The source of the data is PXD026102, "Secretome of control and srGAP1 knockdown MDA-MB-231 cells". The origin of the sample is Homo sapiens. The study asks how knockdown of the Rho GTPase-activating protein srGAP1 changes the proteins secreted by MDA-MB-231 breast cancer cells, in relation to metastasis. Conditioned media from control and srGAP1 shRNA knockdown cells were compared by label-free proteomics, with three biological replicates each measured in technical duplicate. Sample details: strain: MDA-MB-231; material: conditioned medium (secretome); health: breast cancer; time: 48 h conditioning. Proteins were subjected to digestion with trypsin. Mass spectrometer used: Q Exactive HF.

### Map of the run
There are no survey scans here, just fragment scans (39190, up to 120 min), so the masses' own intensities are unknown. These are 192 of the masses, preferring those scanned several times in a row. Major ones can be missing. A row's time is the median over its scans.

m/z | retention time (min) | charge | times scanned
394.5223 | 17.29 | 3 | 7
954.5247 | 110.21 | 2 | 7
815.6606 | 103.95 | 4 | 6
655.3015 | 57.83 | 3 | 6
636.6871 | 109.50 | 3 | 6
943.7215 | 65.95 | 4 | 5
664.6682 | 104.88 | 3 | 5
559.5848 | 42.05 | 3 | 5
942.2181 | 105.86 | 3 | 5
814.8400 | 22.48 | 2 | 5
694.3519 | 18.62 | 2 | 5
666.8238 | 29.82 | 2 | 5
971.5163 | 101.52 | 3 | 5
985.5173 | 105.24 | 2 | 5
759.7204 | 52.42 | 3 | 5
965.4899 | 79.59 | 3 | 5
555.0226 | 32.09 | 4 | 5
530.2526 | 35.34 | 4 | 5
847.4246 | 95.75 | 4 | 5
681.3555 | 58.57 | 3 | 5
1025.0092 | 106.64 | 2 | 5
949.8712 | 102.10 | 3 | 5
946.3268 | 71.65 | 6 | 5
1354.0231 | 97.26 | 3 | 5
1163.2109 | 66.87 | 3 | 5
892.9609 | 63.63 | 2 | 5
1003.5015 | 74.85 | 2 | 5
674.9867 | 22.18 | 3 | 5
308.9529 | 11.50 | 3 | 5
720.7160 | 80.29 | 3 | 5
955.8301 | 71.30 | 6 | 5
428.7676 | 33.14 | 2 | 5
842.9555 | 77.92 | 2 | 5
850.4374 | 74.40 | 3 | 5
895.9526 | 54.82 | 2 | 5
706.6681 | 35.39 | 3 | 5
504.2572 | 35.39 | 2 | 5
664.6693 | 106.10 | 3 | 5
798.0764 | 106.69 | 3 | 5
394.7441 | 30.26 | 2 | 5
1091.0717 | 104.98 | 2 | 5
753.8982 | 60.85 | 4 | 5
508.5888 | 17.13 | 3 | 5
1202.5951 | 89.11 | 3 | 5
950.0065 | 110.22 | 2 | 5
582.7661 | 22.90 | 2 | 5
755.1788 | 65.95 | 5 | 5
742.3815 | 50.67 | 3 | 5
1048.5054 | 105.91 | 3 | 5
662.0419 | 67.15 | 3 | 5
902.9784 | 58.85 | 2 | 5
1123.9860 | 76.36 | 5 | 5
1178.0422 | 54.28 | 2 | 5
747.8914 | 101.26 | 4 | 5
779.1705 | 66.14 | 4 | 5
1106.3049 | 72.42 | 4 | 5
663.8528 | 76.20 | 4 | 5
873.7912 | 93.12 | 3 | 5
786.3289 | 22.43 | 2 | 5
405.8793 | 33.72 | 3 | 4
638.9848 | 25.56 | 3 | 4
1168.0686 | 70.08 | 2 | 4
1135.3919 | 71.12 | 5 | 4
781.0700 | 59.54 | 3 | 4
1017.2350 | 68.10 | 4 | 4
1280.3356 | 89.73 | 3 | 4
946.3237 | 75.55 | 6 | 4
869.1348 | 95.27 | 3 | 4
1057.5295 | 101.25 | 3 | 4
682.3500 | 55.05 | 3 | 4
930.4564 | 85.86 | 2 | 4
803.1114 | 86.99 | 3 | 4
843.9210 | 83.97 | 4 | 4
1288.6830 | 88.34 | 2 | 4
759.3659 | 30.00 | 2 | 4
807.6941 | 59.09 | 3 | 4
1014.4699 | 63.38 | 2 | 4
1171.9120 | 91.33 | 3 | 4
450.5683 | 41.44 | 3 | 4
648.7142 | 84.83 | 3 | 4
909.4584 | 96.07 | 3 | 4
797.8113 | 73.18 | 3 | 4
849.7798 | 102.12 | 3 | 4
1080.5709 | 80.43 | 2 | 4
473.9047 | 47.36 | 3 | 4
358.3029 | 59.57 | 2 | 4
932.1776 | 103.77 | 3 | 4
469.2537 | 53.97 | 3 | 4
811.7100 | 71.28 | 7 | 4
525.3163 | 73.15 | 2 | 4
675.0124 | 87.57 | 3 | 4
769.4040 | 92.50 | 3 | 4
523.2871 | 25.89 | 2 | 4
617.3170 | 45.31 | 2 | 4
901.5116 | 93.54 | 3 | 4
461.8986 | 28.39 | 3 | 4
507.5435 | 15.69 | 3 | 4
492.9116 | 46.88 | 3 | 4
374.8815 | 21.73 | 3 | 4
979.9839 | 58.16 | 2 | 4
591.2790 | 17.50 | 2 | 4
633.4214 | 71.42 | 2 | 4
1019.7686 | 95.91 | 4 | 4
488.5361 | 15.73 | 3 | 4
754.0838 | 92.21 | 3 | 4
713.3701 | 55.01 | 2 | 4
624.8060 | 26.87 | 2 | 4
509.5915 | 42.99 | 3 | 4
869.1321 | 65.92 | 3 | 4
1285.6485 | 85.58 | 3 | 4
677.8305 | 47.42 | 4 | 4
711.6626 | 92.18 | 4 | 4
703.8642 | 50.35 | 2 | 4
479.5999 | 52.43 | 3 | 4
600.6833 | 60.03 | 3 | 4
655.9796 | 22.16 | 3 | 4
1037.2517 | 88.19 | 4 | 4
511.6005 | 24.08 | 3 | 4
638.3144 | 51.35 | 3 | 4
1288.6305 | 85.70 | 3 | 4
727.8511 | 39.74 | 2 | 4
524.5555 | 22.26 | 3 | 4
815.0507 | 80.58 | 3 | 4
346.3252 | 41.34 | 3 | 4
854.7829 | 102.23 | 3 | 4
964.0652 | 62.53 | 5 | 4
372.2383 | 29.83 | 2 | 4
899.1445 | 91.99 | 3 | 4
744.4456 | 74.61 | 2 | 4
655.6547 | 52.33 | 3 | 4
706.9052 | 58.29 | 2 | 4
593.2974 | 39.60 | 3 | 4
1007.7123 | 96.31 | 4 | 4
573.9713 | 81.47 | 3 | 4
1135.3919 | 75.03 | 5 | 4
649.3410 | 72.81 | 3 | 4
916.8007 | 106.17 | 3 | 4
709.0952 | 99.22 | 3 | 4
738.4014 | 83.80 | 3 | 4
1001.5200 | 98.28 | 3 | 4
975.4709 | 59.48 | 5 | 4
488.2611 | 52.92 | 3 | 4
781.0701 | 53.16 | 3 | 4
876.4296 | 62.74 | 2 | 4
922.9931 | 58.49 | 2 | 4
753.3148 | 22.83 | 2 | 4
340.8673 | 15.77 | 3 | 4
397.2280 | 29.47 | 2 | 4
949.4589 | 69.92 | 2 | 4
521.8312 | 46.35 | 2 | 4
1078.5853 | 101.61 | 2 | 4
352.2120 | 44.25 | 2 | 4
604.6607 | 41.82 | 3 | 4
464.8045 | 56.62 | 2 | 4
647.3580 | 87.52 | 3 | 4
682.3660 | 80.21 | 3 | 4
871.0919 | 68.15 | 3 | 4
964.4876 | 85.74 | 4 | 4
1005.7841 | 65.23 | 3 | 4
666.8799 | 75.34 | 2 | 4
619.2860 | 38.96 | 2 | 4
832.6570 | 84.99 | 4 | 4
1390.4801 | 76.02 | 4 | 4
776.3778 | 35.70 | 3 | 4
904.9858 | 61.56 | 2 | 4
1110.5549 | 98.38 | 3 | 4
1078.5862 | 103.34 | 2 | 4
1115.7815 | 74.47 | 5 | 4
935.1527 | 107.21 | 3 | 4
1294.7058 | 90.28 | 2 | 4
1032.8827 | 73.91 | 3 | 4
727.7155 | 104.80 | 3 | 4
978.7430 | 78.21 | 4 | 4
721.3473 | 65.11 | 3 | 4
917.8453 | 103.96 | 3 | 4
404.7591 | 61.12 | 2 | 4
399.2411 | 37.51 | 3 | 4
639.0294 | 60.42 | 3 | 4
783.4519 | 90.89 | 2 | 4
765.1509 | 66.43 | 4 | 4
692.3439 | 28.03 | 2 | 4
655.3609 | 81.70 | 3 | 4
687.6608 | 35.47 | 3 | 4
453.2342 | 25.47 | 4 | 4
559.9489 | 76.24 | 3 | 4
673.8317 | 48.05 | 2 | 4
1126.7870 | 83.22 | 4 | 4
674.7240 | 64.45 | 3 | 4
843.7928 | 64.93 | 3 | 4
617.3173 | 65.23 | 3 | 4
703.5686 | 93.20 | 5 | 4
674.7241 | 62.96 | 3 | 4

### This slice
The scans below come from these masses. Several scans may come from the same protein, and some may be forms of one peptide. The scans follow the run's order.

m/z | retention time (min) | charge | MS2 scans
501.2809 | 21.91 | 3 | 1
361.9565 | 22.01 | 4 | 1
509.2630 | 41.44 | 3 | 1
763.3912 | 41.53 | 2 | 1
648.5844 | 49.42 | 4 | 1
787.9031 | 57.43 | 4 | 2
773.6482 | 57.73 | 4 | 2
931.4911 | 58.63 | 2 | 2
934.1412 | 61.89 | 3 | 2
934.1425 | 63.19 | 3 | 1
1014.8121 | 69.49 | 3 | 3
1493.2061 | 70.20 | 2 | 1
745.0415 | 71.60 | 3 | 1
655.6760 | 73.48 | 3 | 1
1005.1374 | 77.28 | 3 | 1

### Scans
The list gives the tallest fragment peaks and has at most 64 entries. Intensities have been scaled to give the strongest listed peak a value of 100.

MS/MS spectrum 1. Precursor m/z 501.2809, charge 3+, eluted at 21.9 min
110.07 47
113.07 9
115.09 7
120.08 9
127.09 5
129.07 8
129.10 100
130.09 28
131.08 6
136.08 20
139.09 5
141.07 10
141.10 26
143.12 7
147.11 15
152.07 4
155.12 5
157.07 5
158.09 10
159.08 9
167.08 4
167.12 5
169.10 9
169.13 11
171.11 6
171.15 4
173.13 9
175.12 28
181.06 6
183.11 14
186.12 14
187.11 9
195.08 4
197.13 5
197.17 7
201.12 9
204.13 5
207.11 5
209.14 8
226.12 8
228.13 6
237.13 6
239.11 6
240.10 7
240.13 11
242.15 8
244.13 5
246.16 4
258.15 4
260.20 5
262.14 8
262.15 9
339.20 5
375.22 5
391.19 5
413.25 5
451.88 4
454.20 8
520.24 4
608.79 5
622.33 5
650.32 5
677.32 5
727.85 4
Assignments:
* 147.11 = y1 +K
* 262.14 = y2 +D
* 375.22 = y3 +I
* 413.25 = b3 +K[Carbamidomethyl]LN
* 129.10 = y1-H2O
* 130.09 = y1-NH3
* 244.13 = y2-H2O
* 141.10 = b2-H2O++
Putative peptide: K[Carbamidomethyl]LNVTEQEKIDK - 25% or [Carbamidomethyl]-KLNVTEQEKIDK - 15% or anything else - 60%
Protein: Alpha-enolase (ENO1, P06733), if the peptide is right

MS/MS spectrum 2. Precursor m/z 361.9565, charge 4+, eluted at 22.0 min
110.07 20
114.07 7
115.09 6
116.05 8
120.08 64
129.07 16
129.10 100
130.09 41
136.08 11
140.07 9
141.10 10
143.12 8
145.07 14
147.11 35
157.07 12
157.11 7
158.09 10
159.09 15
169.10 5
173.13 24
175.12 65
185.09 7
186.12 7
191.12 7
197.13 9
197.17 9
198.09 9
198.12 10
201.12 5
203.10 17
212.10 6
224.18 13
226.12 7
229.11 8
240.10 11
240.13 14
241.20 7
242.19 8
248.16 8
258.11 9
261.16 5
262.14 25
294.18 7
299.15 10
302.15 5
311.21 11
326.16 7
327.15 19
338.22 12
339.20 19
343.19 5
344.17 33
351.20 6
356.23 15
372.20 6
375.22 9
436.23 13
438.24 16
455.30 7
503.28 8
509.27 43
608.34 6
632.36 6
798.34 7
Assignments:
* 147.11 = y1 +K
* 262.14 = y2 +D
* 375.22 = y3 +I
* 632.36 = y5 +EK
* 242.19 = b2 +KL
* 356.23 = b3 +N
* 455.30 = b4 +V
* 129.10 = y1-H2O
* 130.09 = y1-NH3
* 372.20 = y6-NH3++
* 436.23 = y7-H2O++
* 224.18 = b2-H2O
* 338.22 = b3-H2O
* 339.20 = b3-NH3
Putative peptide: KLNVTEQEKIDK - 99%
Protein: Alpha-enolase (ENO1, P06733)

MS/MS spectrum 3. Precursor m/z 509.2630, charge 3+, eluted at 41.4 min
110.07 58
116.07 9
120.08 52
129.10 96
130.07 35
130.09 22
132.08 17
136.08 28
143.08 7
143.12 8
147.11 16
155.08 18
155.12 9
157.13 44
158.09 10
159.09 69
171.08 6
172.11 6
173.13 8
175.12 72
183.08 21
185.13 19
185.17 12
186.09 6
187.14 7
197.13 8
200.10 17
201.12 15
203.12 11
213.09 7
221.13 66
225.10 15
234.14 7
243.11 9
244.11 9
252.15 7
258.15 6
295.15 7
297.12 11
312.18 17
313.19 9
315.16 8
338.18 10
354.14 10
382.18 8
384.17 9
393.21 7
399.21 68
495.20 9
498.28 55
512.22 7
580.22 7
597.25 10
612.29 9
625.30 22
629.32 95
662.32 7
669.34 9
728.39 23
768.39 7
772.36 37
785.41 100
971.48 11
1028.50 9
Assignments:
* 175.12 = y1 +R
* 312.18 = y2 +H
* 399.21 = y3 +S
* 498.28 = y4 +V
* 629.32 = y5 +M
* 315.16 = y5++
* 728.39 = y6 +V
* 785.41 = y7 +G
* 393.21 = y7++
* 971.48 = y8 +W
* 185.13 = b2 +LA
* 313.19 = b3 +Q
* 1028.50 = b10
* 158.09 = y1-NH3
* 295.15 = y2-NH3
* 382.18 = y3-NH3
* 612.29 = y5-NH3
* 768.39 = y7-NH3
* 662.32 = y12-H2O++
* 157.13 = a2
* 172.11 = int. AQ-CO
* 186.09 = int. AN
* 200.10 = int. AQ
* 225.10 = int. SH
* 243.11 = int. ANG
* 244.11 = int. GW
* 110.07 = Imm-H
* 159.09 = Imm-W
Putative peptide: LAQANGWGVMVSHR - 99%
Protein: Alpha-enolase (ENO1, P06733)

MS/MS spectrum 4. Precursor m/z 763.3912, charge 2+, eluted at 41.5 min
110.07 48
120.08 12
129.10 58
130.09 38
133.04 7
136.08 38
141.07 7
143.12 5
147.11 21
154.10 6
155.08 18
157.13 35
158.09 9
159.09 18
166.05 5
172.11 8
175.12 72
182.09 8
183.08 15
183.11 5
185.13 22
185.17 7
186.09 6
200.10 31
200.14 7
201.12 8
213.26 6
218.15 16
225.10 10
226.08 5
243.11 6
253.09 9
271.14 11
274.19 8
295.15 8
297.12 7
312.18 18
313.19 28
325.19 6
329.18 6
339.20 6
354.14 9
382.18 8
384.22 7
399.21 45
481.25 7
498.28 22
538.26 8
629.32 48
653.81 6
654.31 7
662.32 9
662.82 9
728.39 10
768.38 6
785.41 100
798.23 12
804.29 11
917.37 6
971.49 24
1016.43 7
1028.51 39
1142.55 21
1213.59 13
Same neutral mass as scan 3, in a different charge state and at about the same time. The peaks in common include scan 3's y1, y2, y3, y4, y5, y6, y7 and y8.
Assignments:
* 175.12 = y1 +R
* 312.18 = y2 +H
* 399.21 = y3 +S
* 498.28 = y4 +V
* 629.32 = y5 +M
* 728.39 = y6 +V
* 785.41 = y7 +G
* 971.49 = y8 +W
* 1142.55 = y10 +NG
* 1213.59 = y11 +A
* 185.13 = b2 +LA
* 313.19 = b3 +Q
* 384.22 = b4 +A
* 158.09 = y1-NH3
* 295.15 = y2-NH3
* 382.18 = y3-NH3
* 768.38 = y7-NH3
* 662.32 = y12-H2O++
* 662.82 = y12-NH3++
* 481.25 = b5-NH3
* 538.26 = b6-NH3
* 157.13 = a2
* 172.11 = int. AQ-CO
* 186.09 = int. AN
* 200.10 = int. AQ
* 225.10 = int. SH
* 243.11 = int. ANG
* 271.14 = int. AQA
* 110.07 = Imm-H
* 159.09 = Imm-W
Putative peptide: LAQANGWGVMVSHR - 99%
Protein: Alpha-enolase (ENO1, P06733)

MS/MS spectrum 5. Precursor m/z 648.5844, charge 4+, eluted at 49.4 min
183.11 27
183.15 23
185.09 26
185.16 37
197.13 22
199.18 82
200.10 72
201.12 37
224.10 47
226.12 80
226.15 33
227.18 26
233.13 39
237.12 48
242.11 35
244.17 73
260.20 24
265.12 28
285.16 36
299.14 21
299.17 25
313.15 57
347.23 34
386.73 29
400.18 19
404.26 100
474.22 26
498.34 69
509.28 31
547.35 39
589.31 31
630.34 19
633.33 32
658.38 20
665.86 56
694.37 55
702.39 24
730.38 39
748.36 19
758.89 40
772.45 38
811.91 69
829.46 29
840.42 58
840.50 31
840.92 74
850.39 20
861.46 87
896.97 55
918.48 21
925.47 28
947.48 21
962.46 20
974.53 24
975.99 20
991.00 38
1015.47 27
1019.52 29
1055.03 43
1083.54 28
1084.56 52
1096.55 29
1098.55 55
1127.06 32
Assignments:
* 404.26 = y3 +KTR
* 633.33 = y5 +ND
* 748.36 = y6 +D
* 509.28 = y8++ +LR
* 630.34 = y10++ +LE
* 665.86 = y11++ +A
* 730.38 = y12++ +E
* 811.91 = y13++ +Y
* 896.97 = y15++ +GI
* 947.48 = y16++ +T
* 991.00 = y17++ +S
* 1055.03 = y19++ +GA
* 1098.55 = y20++ +S
* 200.10 = b2 +[Carbamidomethyl]-AA
* 299.17 = b3 +V
* 224.10 = int. PSG-H2O
* 242.11 = int. PSG
* 313.15 = int. PSGA
* 400.18 = int. PSGAS
Putative peptide: [Carbamidomethyl]-AAVPSGASTGIYEALELRDNDKTR - 70% or anything else - 30%
Protein: Alpha-enolase (ENO1, P06733), if the peptide is right

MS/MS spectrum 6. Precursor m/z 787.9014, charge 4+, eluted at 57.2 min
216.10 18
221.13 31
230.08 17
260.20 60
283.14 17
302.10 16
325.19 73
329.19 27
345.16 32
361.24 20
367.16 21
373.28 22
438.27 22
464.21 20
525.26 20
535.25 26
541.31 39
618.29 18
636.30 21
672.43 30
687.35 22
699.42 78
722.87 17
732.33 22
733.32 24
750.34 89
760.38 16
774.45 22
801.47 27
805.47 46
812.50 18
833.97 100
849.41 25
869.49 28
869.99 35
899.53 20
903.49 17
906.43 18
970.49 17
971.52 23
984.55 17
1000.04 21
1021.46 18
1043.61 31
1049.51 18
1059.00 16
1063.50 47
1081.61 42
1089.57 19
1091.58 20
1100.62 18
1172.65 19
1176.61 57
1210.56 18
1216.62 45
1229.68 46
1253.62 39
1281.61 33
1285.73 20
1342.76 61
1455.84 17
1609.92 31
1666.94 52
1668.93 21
Assignments:
* 260.20 = y2 +LK
* 373.28 = y3 +L
* 672.43 = y6 +GLE
* 801.47 = y7 +E
* 1043.61 = y9 +NK
* 1229.68 = y10 +E[Carbamidomethyl]
* 1342.76 = y11 +L
* 1455.84 = y12 +I
* 1666.94 = y14 +PN
* 833.97 = y14++
* 869.49 = y15++ +A
* 1000.04 = y18++ +GGF
* 464.21 = b4
* 535.25 = b5 +A
* 636.30 = b6 +T
* 750.34 = b7 +N
* 849.41 = b8 +V
* 906.43 = b9 +G
* 1021.46 = b10 +D
* 618.29 = b6-H2O
* 732.33 = b7-H2O
* 733.32 = b7-NH3
* 367.16 = b7-NH3++
* 216.10 = int. TN
* 283.14 = int. APN
* 302.10 = int. GDE
* 325.19 = int. PNI
* 438.27 = int. PNIL
* 869.99 = y15++ isotope
Putative peptide: YGKDATNVGDEGGFAPNILE[Carbamidomethyl]NKEGLELLK - 50% or YGKDATNVGDEGGFAPNILENK[Carbamidomethyl]EGLELLK - 20% or anything else - 30%
Protein: Alpha-enolase (ENO1, P06733), if the peptide is right

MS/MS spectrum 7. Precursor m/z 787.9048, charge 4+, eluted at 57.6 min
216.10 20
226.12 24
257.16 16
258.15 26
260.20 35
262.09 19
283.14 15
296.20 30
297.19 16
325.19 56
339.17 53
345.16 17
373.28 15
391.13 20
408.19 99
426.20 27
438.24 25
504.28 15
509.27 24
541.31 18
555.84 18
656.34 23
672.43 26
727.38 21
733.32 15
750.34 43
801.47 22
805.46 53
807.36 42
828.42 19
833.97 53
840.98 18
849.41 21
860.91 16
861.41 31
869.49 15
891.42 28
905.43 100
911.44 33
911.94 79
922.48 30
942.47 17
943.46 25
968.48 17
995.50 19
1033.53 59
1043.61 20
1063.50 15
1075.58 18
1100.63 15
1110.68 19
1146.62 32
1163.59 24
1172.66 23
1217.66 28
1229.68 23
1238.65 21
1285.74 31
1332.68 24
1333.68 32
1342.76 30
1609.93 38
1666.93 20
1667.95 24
Assignments:
* 260.20 = y2 +LK
* 373.28 = y3 +L
* 672.43 = y6 +GLE
* 801.47 = y7 +E
* 1043.61 = y9 +NK
* 1172.66 = y10 +E
* 1285.74 = y11 +L
* 1609.93 = y14 +PNI
* 805.46 = y14++
* 840.98 = y15++ +A
* 750.34 = b7
* 849.41 = b8 +V
* 733.32 = b7-NH3
Putative peptide: YGKDATNVGD[Carbamidomethyl]EGGFAPNILENKEGLELLK - 15% or YGKDATNVGDE[Carbamidomethyl]GGFAPNILENKEGLELLK - 10% or anything else - 75%
Protein: Alpha-enolase (ENO1, P06733), if the peptide is right

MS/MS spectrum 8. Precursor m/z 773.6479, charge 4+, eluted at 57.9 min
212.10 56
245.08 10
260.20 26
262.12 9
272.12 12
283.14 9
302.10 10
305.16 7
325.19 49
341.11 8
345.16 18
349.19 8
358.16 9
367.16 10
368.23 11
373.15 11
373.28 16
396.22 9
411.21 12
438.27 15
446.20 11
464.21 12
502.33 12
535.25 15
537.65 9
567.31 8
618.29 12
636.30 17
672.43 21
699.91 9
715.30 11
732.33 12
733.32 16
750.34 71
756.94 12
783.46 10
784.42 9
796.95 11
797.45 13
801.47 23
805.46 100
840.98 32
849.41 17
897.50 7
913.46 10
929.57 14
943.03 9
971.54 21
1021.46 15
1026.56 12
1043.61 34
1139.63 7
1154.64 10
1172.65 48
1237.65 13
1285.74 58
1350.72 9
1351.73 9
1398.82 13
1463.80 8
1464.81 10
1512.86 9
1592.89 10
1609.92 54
Assignments:
* 260.20 = y2 +LK
* 373.28 = y3 +L
* 502.33 = y4 +E
* 672.43 = y6 +GL
* 801.47 = y7 +E
* 929.57 = y8 +K
* 1043.61 = y9 +N
* 1172.65 = y10 +E
* 1285.74 = y11 +L
* 1398.82 = y12 +I
* 699.91 = y12++
* 1512.86 = y13 +N
* 756.94 = y13++
* 1609.92 = y14 +P
* 805.46 = y14++
* 840.98 = y15++ +A
* 943.03 = y17++ +GF
* 971.54 = y18++ +G
* 349.19 = b3 +YGK
* 464.21 = b4 +D
* 535.25 = b5 +A
* 636.30 = b6 +T
* 750.34 = b7 +N
* 849.41 = b8 +V
* 1021.46 = b10 +GD
* 783.46 = y7-H2O
* 1154.64 = y10-H2O
* 1592.89 = y14-NH3
* 796.95 = y14-NH3++
* 446.20 = b4-H2O
* 618.29 = b6-H2O
* 732.33 = b7-H2O
* 733.32 = b7-NH3
* 367.16 = b7-NH3++
* 212.10 = int. PN
* 245.08 = int. DE
* 262.12 = int. GGF
* 272.12 = int. VGD
* 283.14 = int. APN
* 302.10 = int. GDE
* 325.19 = int. PNI
* 396.22 = int. APNI
* 438.27 = int. PNIL
* 567.31 = int. PNILE
* 797.45 = y14-NH3++ isotope
Putative peptide: YGKDATNVGDEGGFAPNILENKEGLELLK - 99%
Protein: Alpha-enolase (ENO1, P06733)

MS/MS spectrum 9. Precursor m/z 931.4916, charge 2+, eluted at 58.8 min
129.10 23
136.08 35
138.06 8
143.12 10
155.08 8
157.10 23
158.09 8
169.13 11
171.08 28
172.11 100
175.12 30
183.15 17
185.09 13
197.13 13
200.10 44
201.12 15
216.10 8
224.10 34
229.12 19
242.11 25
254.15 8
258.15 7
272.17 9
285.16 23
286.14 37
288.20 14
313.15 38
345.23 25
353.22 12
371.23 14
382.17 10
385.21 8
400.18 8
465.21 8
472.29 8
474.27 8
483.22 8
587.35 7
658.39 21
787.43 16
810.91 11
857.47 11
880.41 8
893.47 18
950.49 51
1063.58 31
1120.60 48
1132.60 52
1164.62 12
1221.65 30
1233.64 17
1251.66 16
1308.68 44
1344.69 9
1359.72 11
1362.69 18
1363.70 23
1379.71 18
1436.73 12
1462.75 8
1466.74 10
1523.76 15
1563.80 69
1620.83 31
Assignments:
* 175.12 = y1 +R
* 288.20 = y2 +L
* 474.27 = y3 +E[Carbamidomethyl]
* 587.35 = y4 +L
* 658.39 = y5 +A
* 787.43 = y6 +E
* 950.49 = y7 +Y
* 1063.58 = y8 +I
* 1120.60 = y9 +G
* 1221.65 = y10 +T
* 1308.68 = y11 +S
* 1379.71 = y12 +A
* 1436.73 = y13 +G
* 1523.76 = y14 +S
* 1620.83 = y15 +P
* 810.91 = y15++
* 158.09 = y1-NH3
* 1362.69 = y12-NH3
* 216.10 = int. SGA
* 224.10 = int. PSG-H2O
* 242.11 = int. PSG
* 313.15 = int. PSGA
* 400.18 = int. PSGAS
* 136.08 = Imm-Y
* 1363.70 = y12-NH3 isotope
Putative peptide: AAVPSGASTGIYEALE[Carbamidomethyl]LR - 75% or anything else - 25%
Protein: Alpha-enolase (ENO1, P06733) (or a close relative), if the peptide is right

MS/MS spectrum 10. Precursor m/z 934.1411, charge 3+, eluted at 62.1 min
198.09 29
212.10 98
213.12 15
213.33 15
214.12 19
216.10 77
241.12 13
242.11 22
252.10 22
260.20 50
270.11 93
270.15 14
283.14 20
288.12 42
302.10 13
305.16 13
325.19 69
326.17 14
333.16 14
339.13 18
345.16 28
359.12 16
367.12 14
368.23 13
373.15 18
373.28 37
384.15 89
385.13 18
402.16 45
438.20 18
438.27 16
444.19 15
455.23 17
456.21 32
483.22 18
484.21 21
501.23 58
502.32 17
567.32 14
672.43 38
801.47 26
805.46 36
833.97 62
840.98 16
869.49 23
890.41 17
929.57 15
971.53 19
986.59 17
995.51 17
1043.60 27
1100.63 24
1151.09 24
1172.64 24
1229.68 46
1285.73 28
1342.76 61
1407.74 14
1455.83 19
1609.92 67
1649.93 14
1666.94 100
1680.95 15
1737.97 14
Assignments:
* 260.20 = y2 +LK
* 373.28 = y3 +L
* 502.32 = y4 +E
* 672.43 = y6 +GL
* 801.47 = y7 +E
* 986.59 = y8 +K[Carbamidomethyl]
* 1100.63 = y9 +N
* 1229.68 = y10 +E
* 1342.76 = y11 +L
* 1455.83 = y12 +I
* 1666.94 = y14 +PN
* 833.97 = y14++
* 1737.97 = y15 +A
* 869.49 = y15++
* 971.53 = y17++ +GF
* 288.12 = b3 +DAT
* 402.16 = b4 +N
* 501.23 = b5 +V
* 1649.93 = y14-NH3
* 270.11 = b3-H2O
* 384.15 = b4-H2O
* 385.13 = b4-NH3
* 483.22 = b5-H2O
* 484.21 = b5-NH3
* 198.09 = int. TN-H2O
* 212.10 = int. PN
* 214.12 = int. NV
* 216.10 = int. TN
* 283.14 = int. APN
* 302.10 = int. GDE
* 325.19 = int. PNI
* 333.16 = int. GGFA
* 359.12 = int. GDEG
* 438.27 = int. PNIL
* 567.32 = int. PNILE
Putative peptide: DATNVGDEGGFAPNILENK[Carbamidomethyl]EGLELLK - 40% or DATNVGDEGGFAPNILE[Carbamidomethyl]NKEGLELLK - 25% or anything else - 35%
Protein: Alpha-enolase (ENO1, P06733), if the peptide is right

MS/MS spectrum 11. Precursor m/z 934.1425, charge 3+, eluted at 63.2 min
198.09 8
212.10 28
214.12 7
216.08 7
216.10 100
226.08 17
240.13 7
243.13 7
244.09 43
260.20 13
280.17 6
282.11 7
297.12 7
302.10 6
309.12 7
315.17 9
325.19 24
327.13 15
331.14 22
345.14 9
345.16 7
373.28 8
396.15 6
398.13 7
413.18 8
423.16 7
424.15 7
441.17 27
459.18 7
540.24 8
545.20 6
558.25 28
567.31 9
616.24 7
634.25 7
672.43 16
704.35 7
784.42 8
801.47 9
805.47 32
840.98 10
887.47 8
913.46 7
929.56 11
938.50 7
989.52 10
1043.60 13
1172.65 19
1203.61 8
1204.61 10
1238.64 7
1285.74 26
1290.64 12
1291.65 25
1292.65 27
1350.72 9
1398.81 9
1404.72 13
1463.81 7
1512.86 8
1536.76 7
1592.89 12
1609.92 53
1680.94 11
Relative to scan 8, this peptide measures about 291.16 Da lighter. Shared peaks include scan 8's y9, y10, y11, y12, y13, y14, y14++ and y15++. Moved by the same mass: that scan's b5 to 244.09 (b2 here), b6 to 345.14 (b3 here), b7 to 459.18 (b4 here), b8 to 558.25 (b5 here).
Assignments:
* 260.20 = y2 +LK
* 373.28 = y3 +L
* 672.43 = y6 +GLE
* 801.47 = y7 +E
* 929.56 = y8 +K
* 1043.60 = y9 +N
* 1172.65 = y10 +E
* 1285.74 = y11 +L
* 1398.81 = y12 +I
* 1512.86 = y13 +N
* 1609.92 = y14 +P
* 805.47 = y14++
* 1680.94 = y15 +A
* 840.98 = y15++
* 244.09 = b2 +[Carbamidomethyl]-DA
* 345.14 = b3 +T
* 459.18 = b4 +N
* 558.25 = b5 +V
* 1592.89 = y14-NH3
* 226.08 = b2-H2O
* 327.13 = b3-H2O
* 441.17 = b4-H2O
* 540.24 = b5-H2O
* 216.10 = a2
* 212.10 = int. PN
* 214.12 = int. NV
* 243.13 = int. LE
* 302.10 = int. GDE
* 315.17 = int. TNV
* 325.19 = int. PNI
* 567.31 = int. PNILE
Putative peptide: [Carbamidomethyl]-DATNVGDEGGFAPNILENKEGLELLK - 70% or anything else - 30%
Protein: Alpha-enolase (ENO1, P06733), if the peptide is right

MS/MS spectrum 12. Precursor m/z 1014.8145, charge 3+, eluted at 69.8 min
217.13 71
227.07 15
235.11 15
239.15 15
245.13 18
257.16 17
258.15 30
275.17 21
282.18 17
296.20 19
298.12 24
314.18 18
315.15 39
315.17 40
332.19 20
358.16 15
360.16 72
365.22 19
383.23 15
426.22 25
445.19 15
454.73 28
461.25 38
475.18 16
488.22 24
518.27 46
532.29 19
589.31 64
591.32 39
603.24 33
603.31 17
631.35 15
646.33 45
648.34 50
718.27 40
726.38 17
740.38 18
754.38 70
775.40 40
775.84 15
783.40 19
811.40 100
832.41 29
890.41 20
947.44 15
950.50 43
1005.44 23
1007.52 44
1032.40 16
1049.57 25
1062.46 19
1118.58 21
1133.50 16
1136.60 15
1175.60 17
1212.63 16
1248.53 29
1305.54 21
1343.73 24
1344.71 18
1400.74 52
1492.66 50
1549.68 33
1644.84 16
Assignments: none
Putative peptide: no confident match

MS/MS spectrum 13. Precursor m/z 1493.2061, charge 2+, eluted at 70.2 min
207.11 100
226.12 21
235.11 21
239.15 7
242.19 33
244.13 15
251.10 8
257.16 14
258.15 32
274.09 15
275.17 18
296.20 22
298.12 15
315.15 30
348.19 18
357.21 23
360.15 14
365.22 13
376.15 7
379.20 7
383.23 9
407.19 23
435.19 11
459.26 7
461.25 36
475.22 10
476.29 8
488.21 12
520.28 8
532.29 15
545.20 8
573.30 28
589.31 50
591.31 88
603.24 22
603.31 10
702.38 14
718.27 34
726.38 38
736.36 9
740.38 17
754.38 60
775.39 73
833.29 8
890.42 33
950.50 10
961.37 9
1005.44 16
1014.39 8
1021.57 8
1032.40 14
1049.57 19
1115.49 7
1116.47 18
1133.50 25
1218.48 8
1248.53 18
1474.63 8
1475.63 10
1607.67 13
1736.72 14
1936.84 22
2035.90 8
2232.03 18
Assignments:
* 275.17 = y2 +QK
* 461.25 = y3 +W
* 532.29 = y4 +A
* 589.31 = y5 +G
* 775.39 = y6 +W
* 890.42 = y7 +D
* 1005.44 = y8 +D
* 1133.50 = y9 +Q
* 1248.53 = y10 +D
* 1607.67 = y13 +DPF
* 1736.72 = y14 +E
* 1936.84 = y16 +SI
* 2035.90 = y17 +V
* 2232.03 = y19 +PV
* 235.11 = b2 +SF
* 348.19 = b3 +I
* 476.29 = b4 +K
* 591.31 = b5 +D
* 754.38 = b6 +Y
* 950.50 = b8 +PV
* 1049.57 = b9 +V
* 257.16 = y2-H2O
* 258.15 = y2-NH3
* 1115.49 = y9-H2O
* 1116.47 = y9-NH3
* 1474.63 = y12-H2O
* 1475.63 = y12-NH3
* 459.26 = b4-NH3
* 573.30 = b5-H2O
* 736.36 = b6-H2O
* 207.11 = a2
* 726.38 = a6
* 1021.57 = a9
* 242.19 = int. IK
* 244.13 = int. KD
* 296.20 = int. PVV
* 315.15 = int. WQ
* 357.21 = int. IKD
* 360.15 = int. DPF
* 376.15 = int. DYP
* 383.23 = int. PVVS
* 407.19 = int. KDY
* 475.22 = int. DYPV
* 488.21 = int. PFDQ
* 520.28 = int. IKDY
* 545.20 = int. QDDW
* 603.24 = int. PFDQD
* 718.27 = int. PFDQDD
Putative peptide: SFIKDYPVVSIEDPFDQDDWGAWQK - 99%
Protein: Alpha-enolase (ENO1, P06733)

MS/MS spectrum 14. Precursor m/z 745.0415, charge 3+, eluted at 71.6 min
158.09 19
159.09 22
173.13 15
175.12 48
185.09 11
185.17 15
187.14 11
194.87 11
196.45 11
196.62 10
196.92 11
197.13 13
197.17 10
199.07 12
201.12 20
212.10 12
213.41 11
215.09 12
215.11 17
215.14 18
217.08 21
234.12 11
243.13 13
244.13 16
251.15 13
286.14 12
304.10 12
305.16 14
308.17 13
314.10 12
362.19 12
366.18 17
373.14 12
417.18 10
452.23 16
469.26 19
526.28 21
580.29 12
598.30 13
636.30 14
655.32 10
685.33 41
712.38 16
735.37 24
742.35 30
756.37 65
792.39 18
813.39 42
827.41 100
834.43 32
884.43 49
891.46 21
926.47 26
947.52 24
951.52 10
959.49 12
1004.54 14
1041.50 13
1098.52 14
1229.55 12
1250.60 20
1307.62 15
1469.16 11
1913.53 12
Assignments:
* 175.12 = y1 +R
* 469.26 = y3 +FF
* 598.30 = y4 +E
* 685.33 = y5 +S
* 756.37 = y6 +A
* 827.41 = y7 +A
* 926.47 = y8 +V
* 1098.52 = y9 +D[Carbamidomethyl]
* 1229.55 = y10 +M
* 636.30 = b6
* 735.37 = b7 +V
* 834.43 = b8 +V
* 947.52 = b9 +I
* 1004.54 = b10 +G
* 1307.62 = b12 +MD[Carbamidomethyl]
* 158.09 = y1-NH3
* 305.16 = y2-NH3
* 452.23 = y3-NH3
* 580.29 = y4-H2O
* 199.07 = int. TD-H2O
* 217.08 = int. TD
* 244.13 = int. DK
* 304.10 = int. MD[Carbamidomethyl]
Putative peptide: AGYTDKVVIGMD[Carbamidomethyl]VAASEFFR - 45% or AGYTDKVVIGM[Carbamidomethyl]DVAASEFFR - 25% or anything else - 30%
Protein: Alpha-enolase (ENO1, P06733), if the peptide is right

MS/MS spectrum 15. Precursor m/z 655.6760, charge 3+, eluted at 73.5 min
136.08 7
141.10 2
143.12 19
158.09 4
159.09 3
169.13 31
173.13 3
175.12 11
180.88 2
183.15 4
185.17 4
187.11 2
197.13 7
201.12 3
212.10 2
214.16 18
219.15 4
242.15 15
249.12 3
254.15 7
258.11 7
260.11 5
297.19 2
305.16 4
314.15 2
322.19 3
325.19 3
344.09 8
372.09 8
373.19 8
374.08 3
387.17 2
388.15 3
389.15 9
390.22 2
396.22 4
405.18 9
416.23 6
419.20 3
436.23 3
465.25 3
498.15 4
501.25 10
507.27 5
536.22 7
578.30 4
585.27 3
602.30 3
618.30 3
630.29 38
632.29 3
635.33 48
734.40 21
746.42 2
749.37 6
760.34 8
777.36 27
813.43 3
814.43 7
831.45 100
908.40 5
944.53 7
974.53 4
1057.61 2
Assignments:
* 175.12 = y1 +R
* 322.19 = y2 +F
* 436.23 = y3 +N
* 507.27 = y4 +A
* 578.30 = y5 +A
* 635.33 = y6 +G
* 734.40 = y7 +V
* 831.45 = y8 +P
* 416.23 = y8++
* 944.53 = y9 +L
* 1057.61 = y10 +I
* 242.15 = b2 +[Carbamidomethyl]-LA
* 373.19 = b3 +M
* 501.25 = b4 +Q
* 630.29 = b5 +E
* 777.36 = b6 +F
* 908.40 = b7 +M
* 158.09 = y1-NH3
* 305.16 = y2-NH3
* 419.20 = y3-NH3
* 618.30 = y6-NH3
* 814.43 = y8-NH3
* 760.34 = b6-NH3
* 143.12 = a1
* 214.16 = a2
* 602.30 = a5
* 749.37 = a6
* 169.13 = int. PV-CO
* 197.13 = int. PV
* 254.15 = int. PVG
* 258.11 = int. QE
* 260.11 = int. MQ
* 314.15 = int. GAAN
* 325.19 = int. PVGA
* 387.17 = int. QEF-H2O
* 389.15 = int. MQE
* 396.22 = int. PVGAA
* 405.18 = int. QEF
* 536.22 = int. MQEF
Putative peptide: [Carbamidomethyl]-LAMQEFMILPVGAANFR - 75% or anything else - 25%
Protein: Alpha-enolase (ENO1, P06733), if the peptide is right

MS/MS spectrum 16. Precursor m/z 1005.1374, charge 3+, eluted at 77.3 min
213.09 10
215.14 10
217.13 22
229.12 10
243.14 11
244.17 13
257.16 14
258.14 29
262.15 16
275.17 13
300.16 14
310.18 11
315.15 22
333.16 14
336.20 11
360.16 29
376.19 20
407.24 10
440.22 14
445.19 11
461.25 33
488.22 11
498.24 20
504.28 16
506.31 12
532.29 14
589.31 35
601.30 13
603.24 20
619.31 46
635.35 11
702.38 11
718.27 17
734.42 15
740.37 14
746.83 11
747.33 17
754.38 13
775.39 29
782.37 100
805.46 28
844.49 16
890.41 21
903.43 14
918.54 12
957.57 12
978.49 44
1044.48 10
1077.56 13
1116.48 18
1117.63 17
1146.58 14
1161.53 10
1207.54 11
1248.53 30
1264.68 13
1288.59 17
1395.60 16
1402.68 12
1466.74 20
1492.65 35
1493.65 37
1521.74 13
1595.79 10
Compared with scan 13, the neutral mass is about 27.99 Da heavier. Shared peaks include scan 13's y2, y3, y4, y5, y6, y7 and y10. Shifted by that mass: that scan's b3 to 376.19, b4 to 504.28, b5 to 619.31, b6 to 782.37, b8 to 978.49.
Assignments:
* 275.17 = y2 +QK
* 461.25 = y3 +W
* 532.29 = y4 +A
* 589.31 = y5 +G
* 775.39 = y6 +W
* 890.41 = y7 +D
* 1248.53 = y10 +DQD
* 1395.60 = y11 +F
* 1492.65 = y12 +P
* 746.83 = y12++
* 376.19 = b3 +[Formyl]-SFI
* 504.28 = b4 +K
* 619.31 = b5 +D
* 782.37 = b6 +Y
* 440.22 = b7++ +P
* 978.49 = b8 +V
* 1077.56 = b9 +V
* 1521.74 = b13
* 257.16 = y2-H2O
* 258.14 = y2-NH3
* 1116.48 = y9-NH3
* 601.30 = b5-H2O
* 1146.58 = b10-H2O
* 754.38 = a6
* 213.09 = int. DP
* 215.14 = int. IE-CO
* 243.14 = int. IE
* 315.15 = int. WQ
* 360.16 = int. DPF
* 445.19 = int. SIED
* 488.22 = int. PFDQ
* 603.24 = int. PFDQD
* 718.27 = int. PFDQDD
* 747.33 = y12++ isotope
* 1493.65 = y12 isotope
Putative peptide: [Formyl]-SFIKDYPVVSIEDPFDQDDWGAWQK - 85% or anything else - 15%
Protein: Alpha-enolase (ENO1, P06733)

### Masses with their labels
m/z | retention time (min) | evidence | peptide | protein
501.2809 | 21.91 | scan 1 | K[Carbamidomethyl]LNVTEQEKIDK (only a guess) | ENO1, if the peptide is right
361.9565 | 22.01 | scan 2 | KLNVTEQEKIDK | ENO1
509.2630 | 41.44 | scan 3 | LAQANGWGVMVSHR | ENO1
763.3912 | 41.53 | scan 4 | LAQANGWGVMVSHR | ENO1
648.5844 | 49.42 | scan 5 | [Carbamidomethyl]-AAVPSGASTGIYEALELRDNDKTR (uncertain) | ENO1, if the peptide is right
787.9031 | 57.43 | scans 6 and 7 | YGKDATNVGDEGGFAPNILE[Carbamidomethyl]NKEGLELLK (uncertain) | ENO1, if the peptide is right
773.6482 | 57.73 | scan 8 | YGKDATNVGDEGGFAPNILENKEGLELLK | ENO1
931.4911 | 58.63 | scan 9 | AAVPSGASTGIYEALE[Carbamidomethyl]LR (uncertain) | ENO1 (or a close relative), if the peptide is right
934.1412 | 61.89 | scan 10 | DATNVGDEGGFAPNILENK[Carbamidomethyl]EGLELLK (only a guess) | ENO1, if the peptide is right
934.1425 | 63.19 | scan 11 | [Carbamidomethyl]-DATNVGDEGGFAPNILENKEGLELLK (uncertain) | ENO1, if the peptide is right
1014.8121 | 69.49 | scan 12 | unknown | -
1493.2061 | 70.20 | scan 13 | SFIKDYPVVSIEDPFDQDDWGAWQK | ENO1
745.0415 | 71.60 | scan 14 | AGYTDKVVIGMD[Carbamidomethyl]VAASEFFR (only a guess) | ENO1, if the peptide is right
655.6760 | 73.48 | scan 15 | [Carbamidomethyl]-LAMQEFMILPVGAANFR (uncertain) | ENO1, if the peptide is right
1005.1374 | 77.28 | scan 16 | [Formyl]-SFIKDYPVVSIEDPFDQDDWGAWQK | ENO1

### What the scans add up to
- Scans 2, 3, 4, 8, 13 and 16: 4 peptides of Alpha-enolase (ENO1, P06733). These scans cover residues 81-92, 200-228, 282-306 and 359-372 of its 434 residues. Scans 1, 5, 6, 7, 9, 10, 11, 14 and 15 may belong here too.